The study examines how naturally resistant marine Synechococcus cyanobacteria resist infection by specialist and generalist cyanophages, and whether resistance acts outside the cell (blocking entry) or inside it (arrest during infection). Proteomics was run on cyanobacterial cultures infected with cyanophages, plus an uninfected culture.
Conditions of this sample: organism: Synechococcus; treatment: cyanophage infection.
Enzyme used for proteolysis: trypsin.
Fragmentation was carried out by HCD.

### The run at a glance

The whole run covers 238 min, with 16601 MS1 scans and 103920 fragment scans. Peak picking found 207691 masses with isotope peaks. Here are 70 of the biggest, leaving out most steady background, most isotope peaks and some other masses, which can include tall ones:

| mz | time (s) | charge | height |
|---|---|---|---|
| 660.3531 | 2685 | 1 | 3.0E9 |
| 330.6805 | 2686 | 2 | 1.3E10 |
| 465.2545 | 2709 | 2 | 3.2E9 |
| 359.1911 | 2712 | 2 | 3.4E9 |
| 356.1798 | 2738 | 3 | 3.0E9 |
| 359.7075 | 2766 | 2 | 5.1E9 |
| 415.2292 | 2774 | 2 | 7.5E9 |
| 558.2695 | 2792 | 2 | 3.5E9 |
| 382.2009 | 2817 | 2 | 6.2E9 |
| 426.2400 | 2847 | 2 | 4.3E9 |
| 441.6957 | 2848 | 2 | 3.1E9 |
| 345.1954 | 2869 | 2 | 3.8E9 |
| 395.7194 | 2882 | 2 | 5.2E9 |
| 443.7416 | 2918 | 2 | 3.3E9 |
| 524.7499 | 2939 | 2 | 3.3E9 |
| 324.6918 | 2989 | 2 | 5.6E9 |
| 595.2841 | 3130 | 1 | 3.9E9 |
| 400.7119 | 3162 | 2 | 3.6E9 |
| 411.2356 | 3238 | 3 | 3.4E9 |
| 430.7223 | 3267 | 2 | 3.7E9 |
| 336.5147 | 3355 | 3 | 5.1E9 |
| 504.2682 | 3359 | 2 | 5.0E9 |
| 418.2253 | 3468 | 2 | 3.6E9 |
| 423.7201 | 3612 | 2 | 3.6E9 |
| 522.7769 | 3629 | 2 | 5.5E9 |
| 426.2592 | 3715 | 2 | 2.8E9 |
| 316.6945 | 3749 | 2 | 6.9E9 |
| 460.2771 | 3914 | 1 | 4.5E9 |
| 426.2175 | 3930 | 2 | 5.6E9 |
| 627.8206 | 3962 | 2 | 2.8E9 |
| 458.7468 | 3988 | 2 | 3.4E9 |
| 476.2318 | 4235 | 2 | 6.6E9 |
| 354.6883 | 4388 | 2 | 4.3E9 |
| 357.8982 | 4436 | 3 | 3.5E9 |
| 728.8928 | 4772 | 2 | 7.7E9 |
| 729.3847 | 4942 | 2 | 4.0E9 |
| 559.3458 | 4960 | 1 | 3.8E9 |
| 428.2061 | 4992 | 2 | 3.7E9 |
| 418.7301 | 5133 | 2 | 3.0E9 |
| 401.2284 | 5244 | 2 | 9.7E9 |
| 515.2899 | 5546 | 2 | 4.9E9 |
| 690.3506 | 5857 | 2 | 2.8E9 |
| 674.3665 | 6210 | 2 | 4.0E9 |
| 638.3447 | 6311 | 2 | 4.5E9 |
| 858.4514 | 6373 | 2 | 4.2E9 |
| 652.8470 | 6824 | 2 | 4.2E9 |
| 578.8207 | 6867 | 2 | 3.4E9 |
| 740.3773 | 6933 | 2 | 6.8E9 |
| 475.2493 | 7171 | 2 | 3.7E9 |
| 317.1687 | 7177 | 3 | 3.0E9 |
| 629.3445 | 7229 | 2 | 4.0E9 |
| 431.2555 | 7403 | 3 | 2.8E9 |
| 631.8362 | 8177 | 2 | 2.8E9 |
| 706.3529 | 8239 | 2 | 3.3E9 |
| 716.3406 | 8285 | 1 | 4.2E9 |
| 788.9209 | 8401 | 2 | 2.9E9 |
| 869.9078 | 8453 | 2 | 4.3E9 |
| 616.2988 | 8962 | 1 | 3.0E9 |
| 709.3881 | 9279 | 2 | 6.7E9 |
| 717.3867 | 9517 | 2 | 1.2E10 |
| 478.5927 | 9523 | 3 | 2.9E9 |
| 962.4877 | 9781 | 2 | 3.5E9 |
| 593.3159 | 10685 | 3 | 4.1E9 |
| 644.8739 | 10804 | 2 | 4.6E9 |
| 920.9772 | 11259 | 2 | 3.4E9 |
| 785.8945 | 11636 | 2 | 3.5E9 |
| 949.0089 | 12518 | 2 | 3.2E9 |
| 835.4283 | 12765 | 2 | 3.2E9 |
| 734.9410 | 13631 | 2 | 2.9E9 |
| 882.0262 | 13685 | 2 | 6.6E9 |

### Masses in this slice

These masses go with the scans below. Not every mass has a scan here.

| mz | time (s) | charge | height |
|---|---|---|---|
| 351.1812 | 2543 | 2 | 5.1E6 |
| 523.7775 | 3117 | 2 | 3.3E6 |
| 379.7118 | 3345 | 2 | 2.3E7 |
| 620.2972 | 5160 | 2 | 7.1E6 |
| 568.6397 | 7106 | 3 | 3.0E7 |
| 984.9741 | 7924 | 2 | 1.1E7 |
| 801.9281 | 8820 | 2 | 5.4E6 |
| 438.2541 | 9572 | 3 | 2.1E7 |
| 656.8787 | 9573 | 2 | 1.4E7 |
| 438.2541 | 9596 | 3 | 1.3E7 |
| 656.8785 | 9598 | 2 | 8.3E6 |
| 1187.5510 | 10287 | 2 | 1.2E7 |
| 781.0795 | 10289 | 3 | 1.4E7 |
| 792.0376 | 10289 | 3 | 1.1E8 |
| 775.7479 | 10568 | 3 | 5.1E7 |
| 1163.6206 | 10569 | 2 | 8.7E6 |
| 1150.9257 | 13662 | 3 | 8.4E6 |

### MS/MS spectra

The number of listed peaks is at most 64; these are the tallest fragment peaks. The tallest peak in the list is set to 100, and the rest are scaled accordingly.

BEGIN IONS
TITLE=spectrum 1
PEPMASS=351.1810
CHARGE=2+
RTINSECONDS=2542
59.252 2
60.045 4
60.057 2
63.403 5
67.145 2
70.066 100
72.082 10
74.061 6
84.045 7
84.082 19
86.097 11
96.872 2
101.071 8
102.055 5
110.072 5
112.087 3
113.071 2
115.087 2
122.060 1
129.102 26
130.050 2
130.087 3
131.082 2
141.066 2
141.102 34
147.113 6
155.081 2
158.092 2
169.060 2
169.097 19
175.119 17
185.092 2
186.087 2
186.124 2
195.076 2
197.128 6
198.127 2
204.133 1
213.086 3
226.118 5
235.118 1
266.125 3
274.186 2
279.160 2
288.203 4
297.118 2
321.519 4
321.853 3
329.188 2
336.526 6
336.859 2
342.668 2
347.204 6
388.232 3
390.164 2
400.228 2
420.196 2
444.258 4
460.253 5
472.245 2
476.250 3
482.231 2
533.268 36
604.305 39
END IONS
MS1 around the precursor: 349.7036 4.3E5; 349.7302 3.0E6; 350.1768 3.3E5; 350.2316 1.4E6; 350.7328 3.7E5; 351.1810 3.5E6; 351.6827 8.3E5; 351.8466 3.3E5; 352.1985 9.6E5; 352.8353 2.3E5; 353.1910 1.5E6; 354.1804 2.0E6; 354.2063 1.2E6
Shortlist:
#1 PAGEATR (0.95)
Marked peaks: 70.066 is P immonium; 74.061 is T immonium; 84.045 is E-H2O immonium; 102.055 is E immonium; 112.087 is R-NH3 immonium; 141.102 is a2; 158.092 is y1-NH3; 169.097 is b2; 175.119 is y1; 226.118 is b3; 342.668 is p-NH3^2; 347.204 is y3; 476.250 is y4; 533.268 is y5; 604.305 is y6

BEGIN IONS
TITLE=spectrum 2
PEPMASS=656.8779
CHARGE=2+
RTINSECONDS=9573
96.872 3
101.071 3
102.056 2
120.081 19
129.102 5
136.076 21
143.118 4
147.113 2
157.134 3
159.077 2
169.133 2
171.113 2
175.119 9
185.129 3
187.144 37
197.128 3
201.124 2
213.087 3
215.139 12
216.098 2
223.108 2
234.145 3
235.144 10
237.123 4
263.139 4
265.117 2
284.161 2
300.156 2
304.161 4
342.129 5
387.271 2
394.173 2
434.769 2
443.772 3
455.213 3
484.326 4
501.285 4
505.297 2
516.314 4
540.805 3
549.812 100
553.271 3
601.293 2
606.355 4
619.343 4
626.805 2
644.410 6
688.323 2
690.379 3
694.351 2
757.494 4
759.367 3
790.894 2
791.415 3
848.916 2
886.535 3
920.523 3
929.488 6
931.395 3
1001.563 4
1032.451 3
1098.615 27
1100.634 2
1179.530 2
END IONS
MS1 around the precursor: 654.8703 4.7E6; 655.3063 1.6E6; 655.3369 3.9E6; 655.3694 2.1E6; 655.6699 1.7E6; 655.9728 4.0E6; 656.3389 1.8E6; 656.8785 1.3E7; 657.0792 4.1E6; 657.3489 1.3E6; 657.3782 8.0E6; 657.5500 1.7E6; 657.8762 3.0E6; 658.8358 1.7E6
Shortlist:
#1 TLPDELKELVR (0.99)
Marked peaks: 102.056 is E immonium; 175.119 is y1; 187.144 is a2; 197.128 is b2-H2O; 213.087 is int. PD; 215.139 is b2; 342.129 is int. PDE; 387.271 is y3; 434.769 is y7-H2O^2; 443.772 is y7^2; 455.213 is int. LPDE; 501.285 is y8^2; 516.314 is y4; 540.805 is y9-H2O^2; 549.812 is y9^2; 606.355 is y10^2; 644.410 is y5; 757.494 is y6; 886.535 is y7; 1001.563 is y8; 1098.615 is y9

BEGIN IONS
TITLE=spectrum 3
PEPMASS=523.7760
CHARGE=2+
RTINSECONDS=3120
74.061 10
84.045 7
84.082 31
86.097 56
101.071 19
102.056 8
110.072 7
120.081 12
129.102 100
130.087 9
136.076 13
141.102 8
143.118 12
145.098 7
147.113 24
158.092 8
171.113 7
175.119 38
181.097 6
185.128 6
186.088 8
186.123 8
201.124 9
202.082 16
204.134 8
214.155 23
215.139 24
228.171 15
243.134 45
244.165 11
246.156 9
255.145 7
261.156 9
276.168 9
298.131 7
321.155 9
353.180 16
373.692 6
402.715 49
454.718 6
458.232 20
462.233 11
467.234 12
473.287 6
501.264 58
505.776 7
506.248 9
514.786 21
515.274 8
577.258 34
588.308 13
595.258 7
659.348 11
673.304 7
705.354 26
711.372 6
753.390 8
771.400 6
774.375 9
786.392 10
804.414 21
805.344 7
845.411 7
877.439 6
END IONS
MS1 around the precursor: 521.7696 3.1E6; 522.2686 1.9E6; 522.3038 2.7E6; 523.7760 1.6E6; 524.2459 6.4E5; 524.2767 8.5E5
Shortlist:
#1 LEVKDEASR (0.99)
Marked peaks: 84.045 is E-H2O immonium; 84.082 is K-NH3 immonium; 86.097 is L/I immonium; 102.056 is E immonium; 158.092 is y1-NH3; 175.119 is y1; 215.139 is a2; 243.134 is b2; 353.180 is y6^2; 402.715 is y7^2; 458.232 is y8-H2O^2; 462.233 is y4; 467.234 is y8^2; 577.258 is y5; 705.354 is y6; 804.414 is y7

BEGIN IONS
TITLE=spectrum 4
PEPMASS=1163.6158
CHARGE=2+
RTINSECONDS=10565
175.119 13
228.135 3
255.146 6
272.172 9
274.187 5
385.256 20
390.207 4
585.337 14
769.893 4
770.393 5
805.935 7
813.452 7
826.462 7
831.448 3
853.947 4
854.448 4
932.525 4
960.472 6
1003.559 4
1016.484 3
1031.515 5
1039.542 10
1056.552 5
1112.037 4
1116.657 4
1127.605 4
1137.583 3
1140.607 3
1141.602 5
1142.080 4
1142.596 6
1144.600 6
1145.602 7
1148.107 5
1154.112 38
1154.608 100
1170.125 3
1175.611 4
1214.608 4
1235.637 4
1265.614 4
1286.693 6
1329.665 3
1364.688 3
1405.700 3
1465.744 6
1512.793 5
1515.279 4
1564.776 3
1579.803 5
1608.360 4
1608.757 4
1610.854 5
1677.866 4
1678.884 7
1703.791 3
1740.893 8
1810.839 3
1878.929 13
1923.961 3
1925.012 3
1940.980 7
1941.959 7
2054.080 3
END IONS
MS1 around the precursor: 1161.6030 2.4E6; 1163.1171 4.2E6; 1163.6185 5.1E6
Shortlist:
#1 QSVIMAVSSGLGRPEVEAELPR at M+1 (0.90)
Marked peaks: 175.119 is y1; 228.135 is int. GLG; 255.146 is y2-NH3; 272.172 is y2; 385.256 is y3; 585.337 is y5; 813.452 is y7; 960.472 is b10; 1039.542 is y9; 1056.552 is b11-NH3; 1154.112 is p-H2O^2; 1154.608 is p-NH3^2; 1235.637 is y11-NH3; 1286.693 is b13; 1512.793 is b15; 1579.803 is y15-NH3; 1678.884 is y16-NH3; 1740.893 is b17; 1923.961 is b19-NH3; 1940.980 is b19; 2054.080 is b20

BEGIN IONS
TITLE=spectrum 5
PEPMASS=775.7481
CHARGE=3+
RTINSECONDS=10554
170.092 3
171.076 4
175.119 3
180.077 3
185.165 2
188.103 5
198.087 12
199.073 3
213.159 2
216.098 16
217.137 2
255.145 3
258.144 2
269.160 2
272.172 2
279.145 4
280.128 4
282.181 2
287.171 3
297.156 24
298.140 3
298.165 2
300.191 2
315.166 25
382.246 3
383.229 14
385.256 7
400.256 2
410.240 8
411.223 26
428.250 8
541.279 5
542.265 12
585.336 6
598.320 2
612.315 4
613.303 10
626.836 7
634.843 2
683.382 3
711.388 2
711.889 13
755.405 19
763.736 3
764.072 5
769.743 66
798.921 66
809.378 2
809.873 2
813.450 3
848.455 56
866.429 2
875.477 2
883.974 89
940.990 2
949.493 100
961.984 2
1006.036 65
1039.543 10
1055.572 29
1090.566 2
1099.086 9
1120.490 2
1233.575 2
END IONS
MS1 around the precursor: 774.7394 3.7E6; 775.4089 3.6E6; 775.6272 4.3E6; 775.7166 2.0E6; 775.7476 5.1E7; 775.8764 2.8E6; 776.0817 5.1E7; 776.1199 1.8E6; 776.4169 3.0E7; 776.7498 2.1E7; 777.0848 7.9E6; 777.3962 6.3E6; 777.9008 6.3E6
Shortlist:
#1 QSVIMAVSSGLGRPEVEAELPR (0.99)
Marked peaks: 175.119 is y1; 185.165 is int. VI-CO; 188.103 is a2; 198.087 is b2-H2O; 199.073 is b2-NH3; 213.159 is int. VI; 216.098 is b2; 255.145 is y2-NH3; 258.144 is int. AVS; 272.172 is y2; 282.181 is int. SVI-H2O; 287.171 is a3; 297.156 is b3-H2O; 298.140 is b3-NH3; 300.191 is int. SVI; 315.166 is b3; 385.256 is y3; 400.256 is a4; 410.240 is b4-H2O; 411.223 is b4-NH3; 428.250 is b4; 541.279 is b5-H2O; 542.265 is b5-NH3; 585.336 is y5; 598.320 is y10^2; 612.315 is b6-H2O; 613.303 is b6-NH3; 626.836 is y11^2; 634.843 is b13-H2O^2; 683.382 is y12^2; 711.388 is b7-H2O; 711.889 is y13^2; 755.405 is y14^2; 769.743 is p-H2O^3; 798.921 is y15^2; 813.450 is y7; 848.455 is y16^2; 883.974 is y17^2; 949.493 is y18^2; 961.984 is b19-H2O^2; 1006.036 is y19^2; 1039.543 is y9; 1055.572 is y20^2; 1090.566 is y21-NH3^2; 1099.086 is y21^2

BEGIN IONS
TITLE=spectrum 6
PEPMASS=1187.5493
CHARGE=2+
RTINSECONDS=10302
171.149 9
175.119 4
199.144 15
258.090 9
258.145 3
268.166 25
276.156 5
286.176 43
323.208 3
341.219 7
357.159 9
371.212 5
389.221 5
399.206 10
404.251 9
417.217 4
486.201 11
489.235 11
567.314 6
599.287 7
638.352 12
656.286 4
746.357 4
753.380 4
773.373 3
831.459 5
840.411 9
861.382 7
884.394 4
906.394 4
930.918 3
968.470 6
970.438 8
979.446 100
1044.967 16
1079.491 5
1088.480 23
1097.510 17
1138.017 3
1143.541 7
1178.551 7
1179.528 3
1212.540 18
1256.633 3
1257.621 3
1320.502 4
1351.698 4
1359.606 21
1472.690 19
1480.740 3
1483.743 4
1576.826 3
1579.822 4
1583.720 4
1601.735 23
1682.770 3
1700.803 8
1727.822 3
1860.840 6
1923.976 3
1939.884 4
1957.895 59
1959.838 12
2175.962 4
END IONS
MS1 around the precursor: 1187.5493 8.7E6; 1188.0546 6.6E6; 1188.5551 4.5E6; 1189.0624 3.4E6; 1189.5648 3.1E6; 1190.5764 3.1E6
Shortlist:
#1 VVSMPC(+57.02)VELFDEQSDAYKEK (0.99)
Marked peaks: 171.149 is a2; 199.144 is b2; 258.090 is int. PC(+57.02); 258.145 is y2-H2O; 268.166 is b3-H2O; 276.156 is y2; 286.176 is b3; 357.159 is int. PC(+57.02)V; 389.221 is a4; 399.206 is b4-H2O; 404.251 is y3; 417.217 is b4; 486.201 is int. PC(+57.02)VE; 567.314 is y4; 599.287 is int. PC(+57.02)VEL; 638.352 is y5; 656.286 is b6-H2O; 746.357 is int. PC(+57.02)VELF; 753.380 is y6; 773.373 is b7; 840.411 is y7; 884.394 is b8-H2O; 930.918 is y15^2; 968.470 is y8; 970.438 is y16-H2O^2; 979.446 is y16^2; 1044.967 is y17^2; 1088.480 is y18^2; 1097.510 is y9; 1138.017 is y19^2; 1178.551 is p-H2O^2; 1212.540 is y10; 1359.606 is y11; 1472.690 is y12; 1583.720 is y13-H2O; 1601.735 is y13; 1700.803 is y14; 1860.840 is y15; 1939.884 is y16-H2O; 1957.895 is y16; 2175.962 is y18

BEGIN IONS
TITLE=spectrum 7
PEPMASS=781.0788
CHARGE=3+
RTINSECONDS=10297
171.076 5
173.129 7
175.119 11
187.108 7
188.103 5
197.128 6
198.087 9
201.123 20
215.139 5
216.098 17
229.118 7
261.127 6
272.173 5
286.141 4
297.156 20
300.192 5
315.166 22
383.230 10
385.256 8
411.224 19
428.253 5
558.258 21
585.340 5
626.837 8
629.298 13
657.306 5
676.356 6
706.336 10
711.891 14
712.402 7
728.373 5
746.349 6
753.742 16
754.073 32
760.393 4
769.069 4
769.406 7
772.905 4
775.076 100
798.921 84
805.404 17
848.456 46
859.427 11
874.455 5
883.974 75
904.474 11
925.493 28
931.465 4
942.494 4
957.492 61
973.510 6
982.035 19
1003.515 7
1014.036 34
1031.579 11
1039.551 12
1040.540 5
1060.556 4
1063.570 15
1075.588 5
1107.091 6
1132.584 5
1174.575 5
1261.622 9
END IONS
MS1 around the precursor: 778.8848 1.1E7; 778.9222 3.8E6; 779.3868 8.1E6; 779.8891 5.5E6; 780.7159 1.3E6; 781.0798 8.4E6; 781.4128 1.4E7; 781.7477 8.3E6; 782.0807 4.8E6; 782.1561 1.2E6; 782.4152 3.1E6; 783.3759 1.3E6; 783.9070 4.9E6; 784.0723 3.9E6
Against scan 5, the neutral mass is about 15.99 Da heavier. Shared peaks include that scan's y3, y5, y9, y11^2, y13^2, y15^2, y16^2 and y17^2. Moved by the same mass, divided by the ion's charge: scan 5's y18^2 to 957.492, y19^2 to 1014.036, y20^2 to 1063.570, y21^2 to 1107.091.
Shortlist:
#1 QSVIM(+15.99)AVSSGLGRPEVEAELPR (0.99)
Marked peaks: 175.119 is y1; 187.108 is int. SV; 188.103 is a2; 198.087 is b2-H2O; 201.123 is int. EV-CO; 216.098 is b2; 229.118 is int. EV; 261.127 is int. IM(+15.99); 272.173 is y2; 297.156 is b3-H2O; 300.192 is int. SVI; 315.166 is b3; 385.256 is y3; 411.224 is b4-NH3; 428.253 is b4; 558.258 is b5-NH3; 585.340 is y5; 626.837 is y11^2; 629.298 is b6-NH3; 676.356 is y19^3; 711.891 is y13^2; 728.373 is b7-NH3; 775.076 is p-H2O^3; 798.921 is y15^2; 848.456 is y16^2; 883.974 is y17^2; 925.493 is y18-CH4SO^2; 942.494 is y8; 957.492 is y18^2; 982.035 is y19-CH4SO^2; 1014.036 is y19^2; 1039.551 is y9; 1063.570 is y20^2; 1107.091 is y21^2

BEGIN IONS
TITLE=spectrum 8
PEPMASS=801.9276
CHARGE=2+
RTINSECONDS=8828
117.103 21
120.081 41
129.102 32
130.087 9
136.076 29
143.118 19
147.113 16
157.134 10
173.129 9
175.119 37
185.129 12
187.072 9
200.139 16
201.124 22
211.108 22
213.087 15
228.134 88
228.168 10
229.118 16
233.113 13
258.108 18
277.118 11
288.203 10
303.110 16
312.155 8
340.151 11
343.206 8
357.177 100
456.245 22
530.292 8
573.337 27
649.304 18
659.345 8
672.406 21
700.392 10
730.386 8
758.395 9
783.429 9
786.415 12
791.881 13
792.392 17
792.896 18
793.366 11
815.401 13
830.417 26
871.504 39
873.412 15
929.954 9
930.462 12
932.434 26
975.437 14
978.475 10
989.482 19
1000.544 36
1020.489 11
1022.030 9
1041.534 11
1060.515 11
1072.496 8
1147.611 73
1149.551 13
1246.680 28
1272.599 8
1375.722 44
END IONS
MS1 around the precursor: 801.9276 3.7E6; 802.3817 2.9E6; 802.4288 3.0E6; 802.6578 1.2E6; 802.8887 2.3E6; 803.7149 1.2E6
Shortlist:
#1 VQEVFEAQVNQALK (0.99)
Marked peaks: 120.081 is F immonium; 129.102 is y1-H2O; 130.087 is y1-NH3; 147.113 is y1; 157.134 is int. AL-CO; 185.129 is int. AL; 200.139 is a2; 201.124 is int. EV-CO; 211.108 is b2-NH3; 228.134 is b2; 229.118 is int. EV; 258.108 is int. QE; 277.118 is int. FE; 340.151 is b3-NH3; 357.177 is b3; 456.245 is b4; 573.337 is y5; 672.406 is y6; 783.429 is y7-NH3; 871.504 is y8; 1000.544 is y9; 1147.611 is y10; 1246.680 is y11; 1375.722 is y12

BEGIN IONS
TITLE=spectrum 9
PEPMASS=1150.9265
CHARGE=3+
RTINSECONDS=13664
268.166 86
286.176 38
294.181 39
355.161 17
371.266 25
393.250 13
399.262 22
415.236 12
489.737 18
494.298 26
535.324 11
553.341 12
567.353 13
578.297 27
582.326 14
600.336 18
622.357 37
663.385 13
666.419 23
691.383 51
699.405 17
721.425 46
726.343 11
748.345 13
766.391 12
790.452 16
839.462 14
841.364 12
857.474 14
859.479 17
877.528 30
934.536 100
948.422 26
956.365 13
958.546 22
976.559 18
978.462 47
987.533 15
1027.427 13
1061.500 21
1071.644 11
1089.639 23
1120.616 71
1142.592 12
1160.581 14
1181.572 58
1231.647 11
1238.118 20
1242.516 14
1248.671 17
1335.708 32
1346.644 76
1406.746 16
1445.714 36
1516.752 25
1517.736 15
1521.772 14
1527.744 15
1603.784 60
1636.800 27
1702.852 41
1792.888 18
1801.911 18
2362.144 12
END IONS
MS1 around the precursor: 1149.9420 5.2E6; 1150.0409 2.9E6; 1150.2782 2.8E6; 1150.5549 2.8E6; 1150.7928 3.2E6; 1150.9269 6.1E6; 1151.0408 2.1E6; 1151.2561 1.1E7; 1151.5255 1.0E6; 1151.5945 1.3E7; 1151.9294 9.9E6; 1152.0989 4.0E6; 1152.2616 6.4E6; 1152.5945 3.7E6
Shortlist:
#1 VSVIPAVFYLPEQSQGVDDASQWGGVVQTVFK (0.99)
Marked peaks: 268.166 is b3-H2O; 286.176 is b3; 294.181 is y2; 355.161 is int. PEQ; 371.266 is a4; 393.250 is y3; 399.262 is b4; 415.236 is int. PAVF; 494.298 is y4; 567.353 is b6; 578.297 is int. PAVFY; 622.357 is y5; 666.419 is b7; 691.383 is int. PAVFYL; 721.425 is y6; 934.536 is y9; 958.546 is b9-H2O; 976.559 is b9; 1089.639 is b10; 1120.616 is y10; 1181.572 is y22^2; 1231.647 is y11-NH3; 1238.118 is y23^2; 1248.671 is y11; 1335.708 is y12; 1406.746 is y13; 1521.772 is y14; 1636.800 is y15; 1792.888 is y17; 2362.144 is y22

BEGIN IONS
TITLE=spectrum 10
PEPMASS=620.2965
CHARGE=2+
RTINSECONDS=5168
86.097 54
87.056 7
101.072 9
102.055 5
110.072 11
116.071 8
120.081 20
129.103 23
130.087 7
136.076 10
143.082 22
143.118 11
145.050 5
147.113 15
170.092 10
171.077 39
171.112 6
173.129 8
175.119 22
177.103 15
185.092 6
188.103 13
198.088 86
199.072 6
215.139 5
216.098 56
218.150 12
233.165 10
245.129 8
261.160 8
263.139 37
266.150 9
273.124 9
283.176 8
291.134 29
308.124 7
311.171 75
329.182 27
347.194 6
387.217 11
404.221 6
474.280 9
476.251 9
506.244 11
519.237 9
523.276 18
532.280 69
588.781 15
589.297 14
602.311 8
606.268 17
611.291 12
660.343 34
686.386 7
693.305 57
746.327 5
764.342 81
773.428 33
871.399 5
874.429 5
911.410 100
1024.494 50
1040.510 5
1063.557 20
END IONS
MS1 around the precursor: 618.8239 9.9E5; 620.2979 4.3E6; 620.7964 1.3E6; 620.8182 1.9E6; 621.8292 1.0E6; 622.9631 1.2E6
Shortlist:
#1 (+57.02)-GTLFASSGDEAK (0.70)
Marked peaks: 86.097 is L/I immonium; 87.056 is a1; 102.055 is E immonium; 120.081 is F immonium; 129.103 is y1-H2O; 130.087 is y1-NH3; 147.113 is y1; 188.103 is a2; 198.088 is b2-H2O; 215.139 is int. TL; 216.098 is b2; 218.150 is y2; 233.165 is int. LF-CO; 261.160 is int. LF; 311.171 is b3-H2O; 329.182 is b3; 347.194 is y3; 476.251 is b4; 519.237 is y5; 606.268 is y6; 611.291 is p-H2O^2; 693.305 is y7; 746.327 is y8-H2O; 764.342 is y8; 911.410 is y9; 1024.494 is y10

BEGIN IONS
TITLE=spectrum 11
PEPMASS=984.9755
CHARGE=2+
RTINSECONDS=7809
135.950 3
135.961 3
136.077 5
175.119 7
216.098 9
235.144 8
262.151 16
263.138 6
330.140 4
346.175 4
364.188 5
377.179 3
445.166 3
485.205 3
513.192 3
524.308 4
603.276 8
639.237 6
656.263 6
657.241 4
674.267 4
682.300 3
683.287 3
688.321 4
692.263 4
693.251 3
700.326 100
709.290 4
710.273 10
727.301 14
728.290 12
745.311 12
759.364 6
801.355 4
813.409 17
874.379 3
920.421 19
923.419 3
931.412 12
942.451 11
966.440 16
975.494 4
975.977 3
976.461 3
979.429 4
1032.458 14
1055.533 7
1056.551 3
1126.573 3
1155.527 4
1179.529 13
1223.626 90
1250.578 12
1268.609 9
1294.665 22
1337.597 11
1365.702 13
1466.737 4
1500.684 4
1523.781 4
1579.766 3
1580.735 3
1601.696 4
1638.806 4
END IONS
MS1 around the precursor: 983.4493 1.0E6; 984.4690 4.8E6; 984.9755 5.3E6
Shortlist:
#1 SQNN(+0.98)GTAAPALELPPEDSR at M+1 (0.90)
Marked peaks: 175.119 is y1; 216.098 is b2; 262.151 is y2; 330.140 is b3; 377.179 is y3; 445.166 is b4; 524.308 is int. PALEL; 603.276 is y5; 656.263 is b7-H2O; 657.241 is b7-NH3; 674.267 is b7; 700.326 is y6; 727.301 is b8-H2O; 728.290 is b8-NH3; 745.311 is b8; 813.409 is y7; 942.451 is y8; 1055.533 is y9; 1126.573 is y10; 1155.527 is b12; 1223.626 is y11; 1268.609 is b13; 1294.665 is y12; 1365.702 is y13; 1466.737 is y14; 1523.781 is y15; 1638.806 is y16

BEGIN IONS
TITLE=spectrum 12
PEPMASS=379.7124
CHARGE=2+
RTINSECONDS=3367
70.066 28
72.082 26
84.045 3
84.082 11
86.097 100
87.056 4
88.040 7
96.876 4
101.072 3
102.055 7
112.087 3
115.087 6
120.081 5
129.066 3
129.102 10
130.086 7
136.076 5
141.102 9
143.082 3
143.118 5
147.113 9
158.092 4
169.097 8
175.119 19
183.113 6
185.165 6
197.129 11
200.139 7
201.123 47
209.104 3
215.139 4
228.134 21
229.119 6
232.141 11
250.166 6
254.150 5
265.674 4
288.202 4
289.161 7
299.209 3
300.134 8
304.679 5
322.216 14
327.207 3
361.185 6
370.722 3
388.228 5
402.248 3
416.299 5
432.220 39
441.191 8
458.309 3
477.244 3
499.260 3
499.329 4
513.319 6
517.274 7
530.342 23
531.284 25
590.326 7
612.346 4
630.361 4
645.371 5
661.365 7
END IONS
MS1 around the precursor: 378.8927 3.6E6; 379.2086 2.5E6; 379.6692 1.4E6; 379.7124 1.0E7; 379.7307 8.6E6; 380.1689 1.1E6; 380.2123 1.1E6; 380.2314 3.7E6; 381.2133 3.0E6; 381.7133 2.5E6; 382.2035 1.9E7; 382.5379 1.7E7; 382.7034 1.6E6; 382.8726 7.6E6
Shortlist:
#1 GGLVAEGR (0.80)
Marked peaks: 72.082 is V immonium; 84.045 is E-H2O immonium; 86.097 is L/I immonium; 87.056 is a2; 102.055 is E immonium; 112.087 is R-NH3 immonium; 158.092 is y1-NH3; 175.119 is y1; 200.139 is a3; 228.134 is b3; 232.141 is y2; 361.185 is y3; 432.220 is y4; 531.284 is y5

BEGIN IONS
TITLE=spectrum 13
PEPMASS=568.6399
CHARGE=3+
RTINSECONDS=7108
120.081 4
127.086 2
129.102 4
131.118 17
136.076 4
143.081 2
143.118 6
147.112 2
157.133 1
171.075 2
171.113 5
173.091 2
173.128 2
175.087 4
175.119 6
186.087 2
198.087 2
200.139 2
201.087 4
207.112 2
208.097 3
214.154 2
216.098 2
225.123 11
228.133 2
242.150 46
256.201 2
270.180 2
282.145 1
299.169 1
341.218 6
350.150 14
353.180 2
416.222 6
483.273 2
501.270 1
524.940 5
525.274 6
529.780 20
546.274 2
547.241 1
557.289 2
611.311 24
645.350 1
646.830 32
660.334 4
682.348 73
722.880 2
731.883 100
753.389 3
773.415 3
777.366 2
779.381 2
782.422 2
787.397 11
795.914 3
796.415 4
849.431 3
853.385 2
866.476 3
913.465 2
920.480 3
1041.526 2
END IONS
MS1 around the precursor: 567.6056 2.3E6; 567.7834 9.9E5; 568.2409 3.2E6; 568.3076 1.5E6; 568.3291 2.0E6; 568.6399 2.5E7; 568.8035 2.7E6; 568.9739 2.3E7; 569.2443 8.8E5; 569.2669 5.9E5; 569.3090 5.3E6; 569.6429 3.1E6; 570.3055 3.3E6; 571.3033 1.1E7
Shortlist:
#1 LQVAAYGAMQVRPGSR (0.99)
Marked peaks: 136.076 is Y immonium; 143.081 is int. AA; 143.118 is int. VA-CO; 171.113 is int. VA; 175.119 is y1; 200.139 is int. QV-CO; 214.154 is a2; 225.123 is b2-NH3; 228.133 is int. QV; 242.150 is b2; 299.169 is int. QVA; 341.218 is b3; 416.222 is y4; 501.270 is y9^2; 529.780 is y10^2; 611.311 is y11^2; 646.830 is y12^2; 682.348 is y13^2; 722.880 is y14-H2O^2; 731.883 is y14^2; 782.422 is y7-NH3; 787.397 is y15-NH3^2; 795.914 is y15^2; 796.415 is y15^2+i; 913.465 is y8-NH3; 1041.526 is y10-NH3

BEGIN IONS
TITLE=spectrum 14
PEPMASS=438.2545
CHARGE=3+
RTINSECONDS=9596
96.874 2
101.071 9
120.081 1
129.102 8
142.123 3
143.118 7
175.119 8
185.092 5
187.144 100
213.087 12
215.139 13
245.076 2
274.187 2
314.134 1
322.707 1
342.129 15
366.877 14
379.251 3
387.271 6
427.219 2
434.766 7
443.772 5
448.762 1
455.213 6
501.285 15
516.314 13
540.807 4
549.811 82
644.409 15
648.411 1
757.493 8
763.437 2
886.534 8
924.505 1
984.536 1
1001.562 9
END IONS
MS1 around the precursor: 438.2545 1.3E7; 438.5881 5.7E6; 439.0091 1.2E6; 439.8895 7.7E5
Same neutral mass as scan 2, in a different charge state and at about the same time. Recurring here: scan 2's y4, y5, y6, y7, y7^2, y8, y8^2 and y9^2.
Shortlist:
#1 TLPDELKELVR (0.99)
Marked peaks: 175.119 is y1; 185.092 is int. PD-CO; 187.144 is a2; 213.087 is int. PD; 215.139 is b2; 245.076 is int. DE; 274.187 is y2; 322.707 is y5^2; 342.129 is int. PDE; 366.877 is y9^3; 379.251 is y6^2; 387.271 is y3; 427.219 is b4; 434.766 is y7-H2O^2; 443.772 is y7^2; 455.213 is int. LPDE; 501.285 is y8^2; 516.314 is y4; 540.807 is y9-H2O^2; 549.811 is y9^2; 644.409 is y5; 757.493 is y6; 886.534 is y7; 984.536 is y8-NH3; 1001.562 is y8

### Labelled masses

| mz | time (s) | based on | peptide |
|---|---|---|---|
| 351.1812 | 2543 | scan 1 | PAGEATR |
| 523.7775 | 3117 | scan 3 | LEVKDEASR |
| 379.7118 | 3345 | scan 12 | GGLVAEGR (uncertain) |
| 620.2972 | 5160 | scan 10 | (+57.02)-GTLFASSGDEAK (uncertain) |
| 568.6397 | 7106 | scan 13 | LQVAAYGAMQVRPGSR |
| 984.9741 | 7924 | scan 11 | SQNN(+0.98)GTAAPALELPPEDSR at M+1 |
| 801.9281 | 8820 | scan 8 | VQEVFEAQVNQALK |
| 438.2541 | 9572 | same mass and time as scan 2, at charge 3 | TLPDELKELVR |
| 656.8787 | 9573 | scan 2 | TLPDELKELVR |
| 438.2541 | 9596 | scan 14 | TLPDELKELVR |
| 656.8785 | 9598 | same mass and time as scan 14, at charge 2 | TLPDELKELVR |
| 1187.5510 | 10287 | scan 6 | VVSMPC(+57.02)VELFDEQSDAYKEK |
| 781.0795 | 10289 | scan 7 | QSVIM(+15.99)AVSSGLGRPEVEAELPR |
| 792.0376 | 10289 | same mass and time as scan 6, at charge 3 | VVSMPC(+57.02)VELFDEQSDAYKEK |
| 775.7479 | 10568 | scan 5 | QSVIMAVSSGLGRPEVEAELPR |
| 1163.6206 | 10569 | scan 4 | QSVIMAVSSGLGRPEVEAELPR at M+1 |
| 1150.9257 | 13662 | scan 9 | VSVIPAVFYLPEQSQGVDDASQWGGVVQTVFK |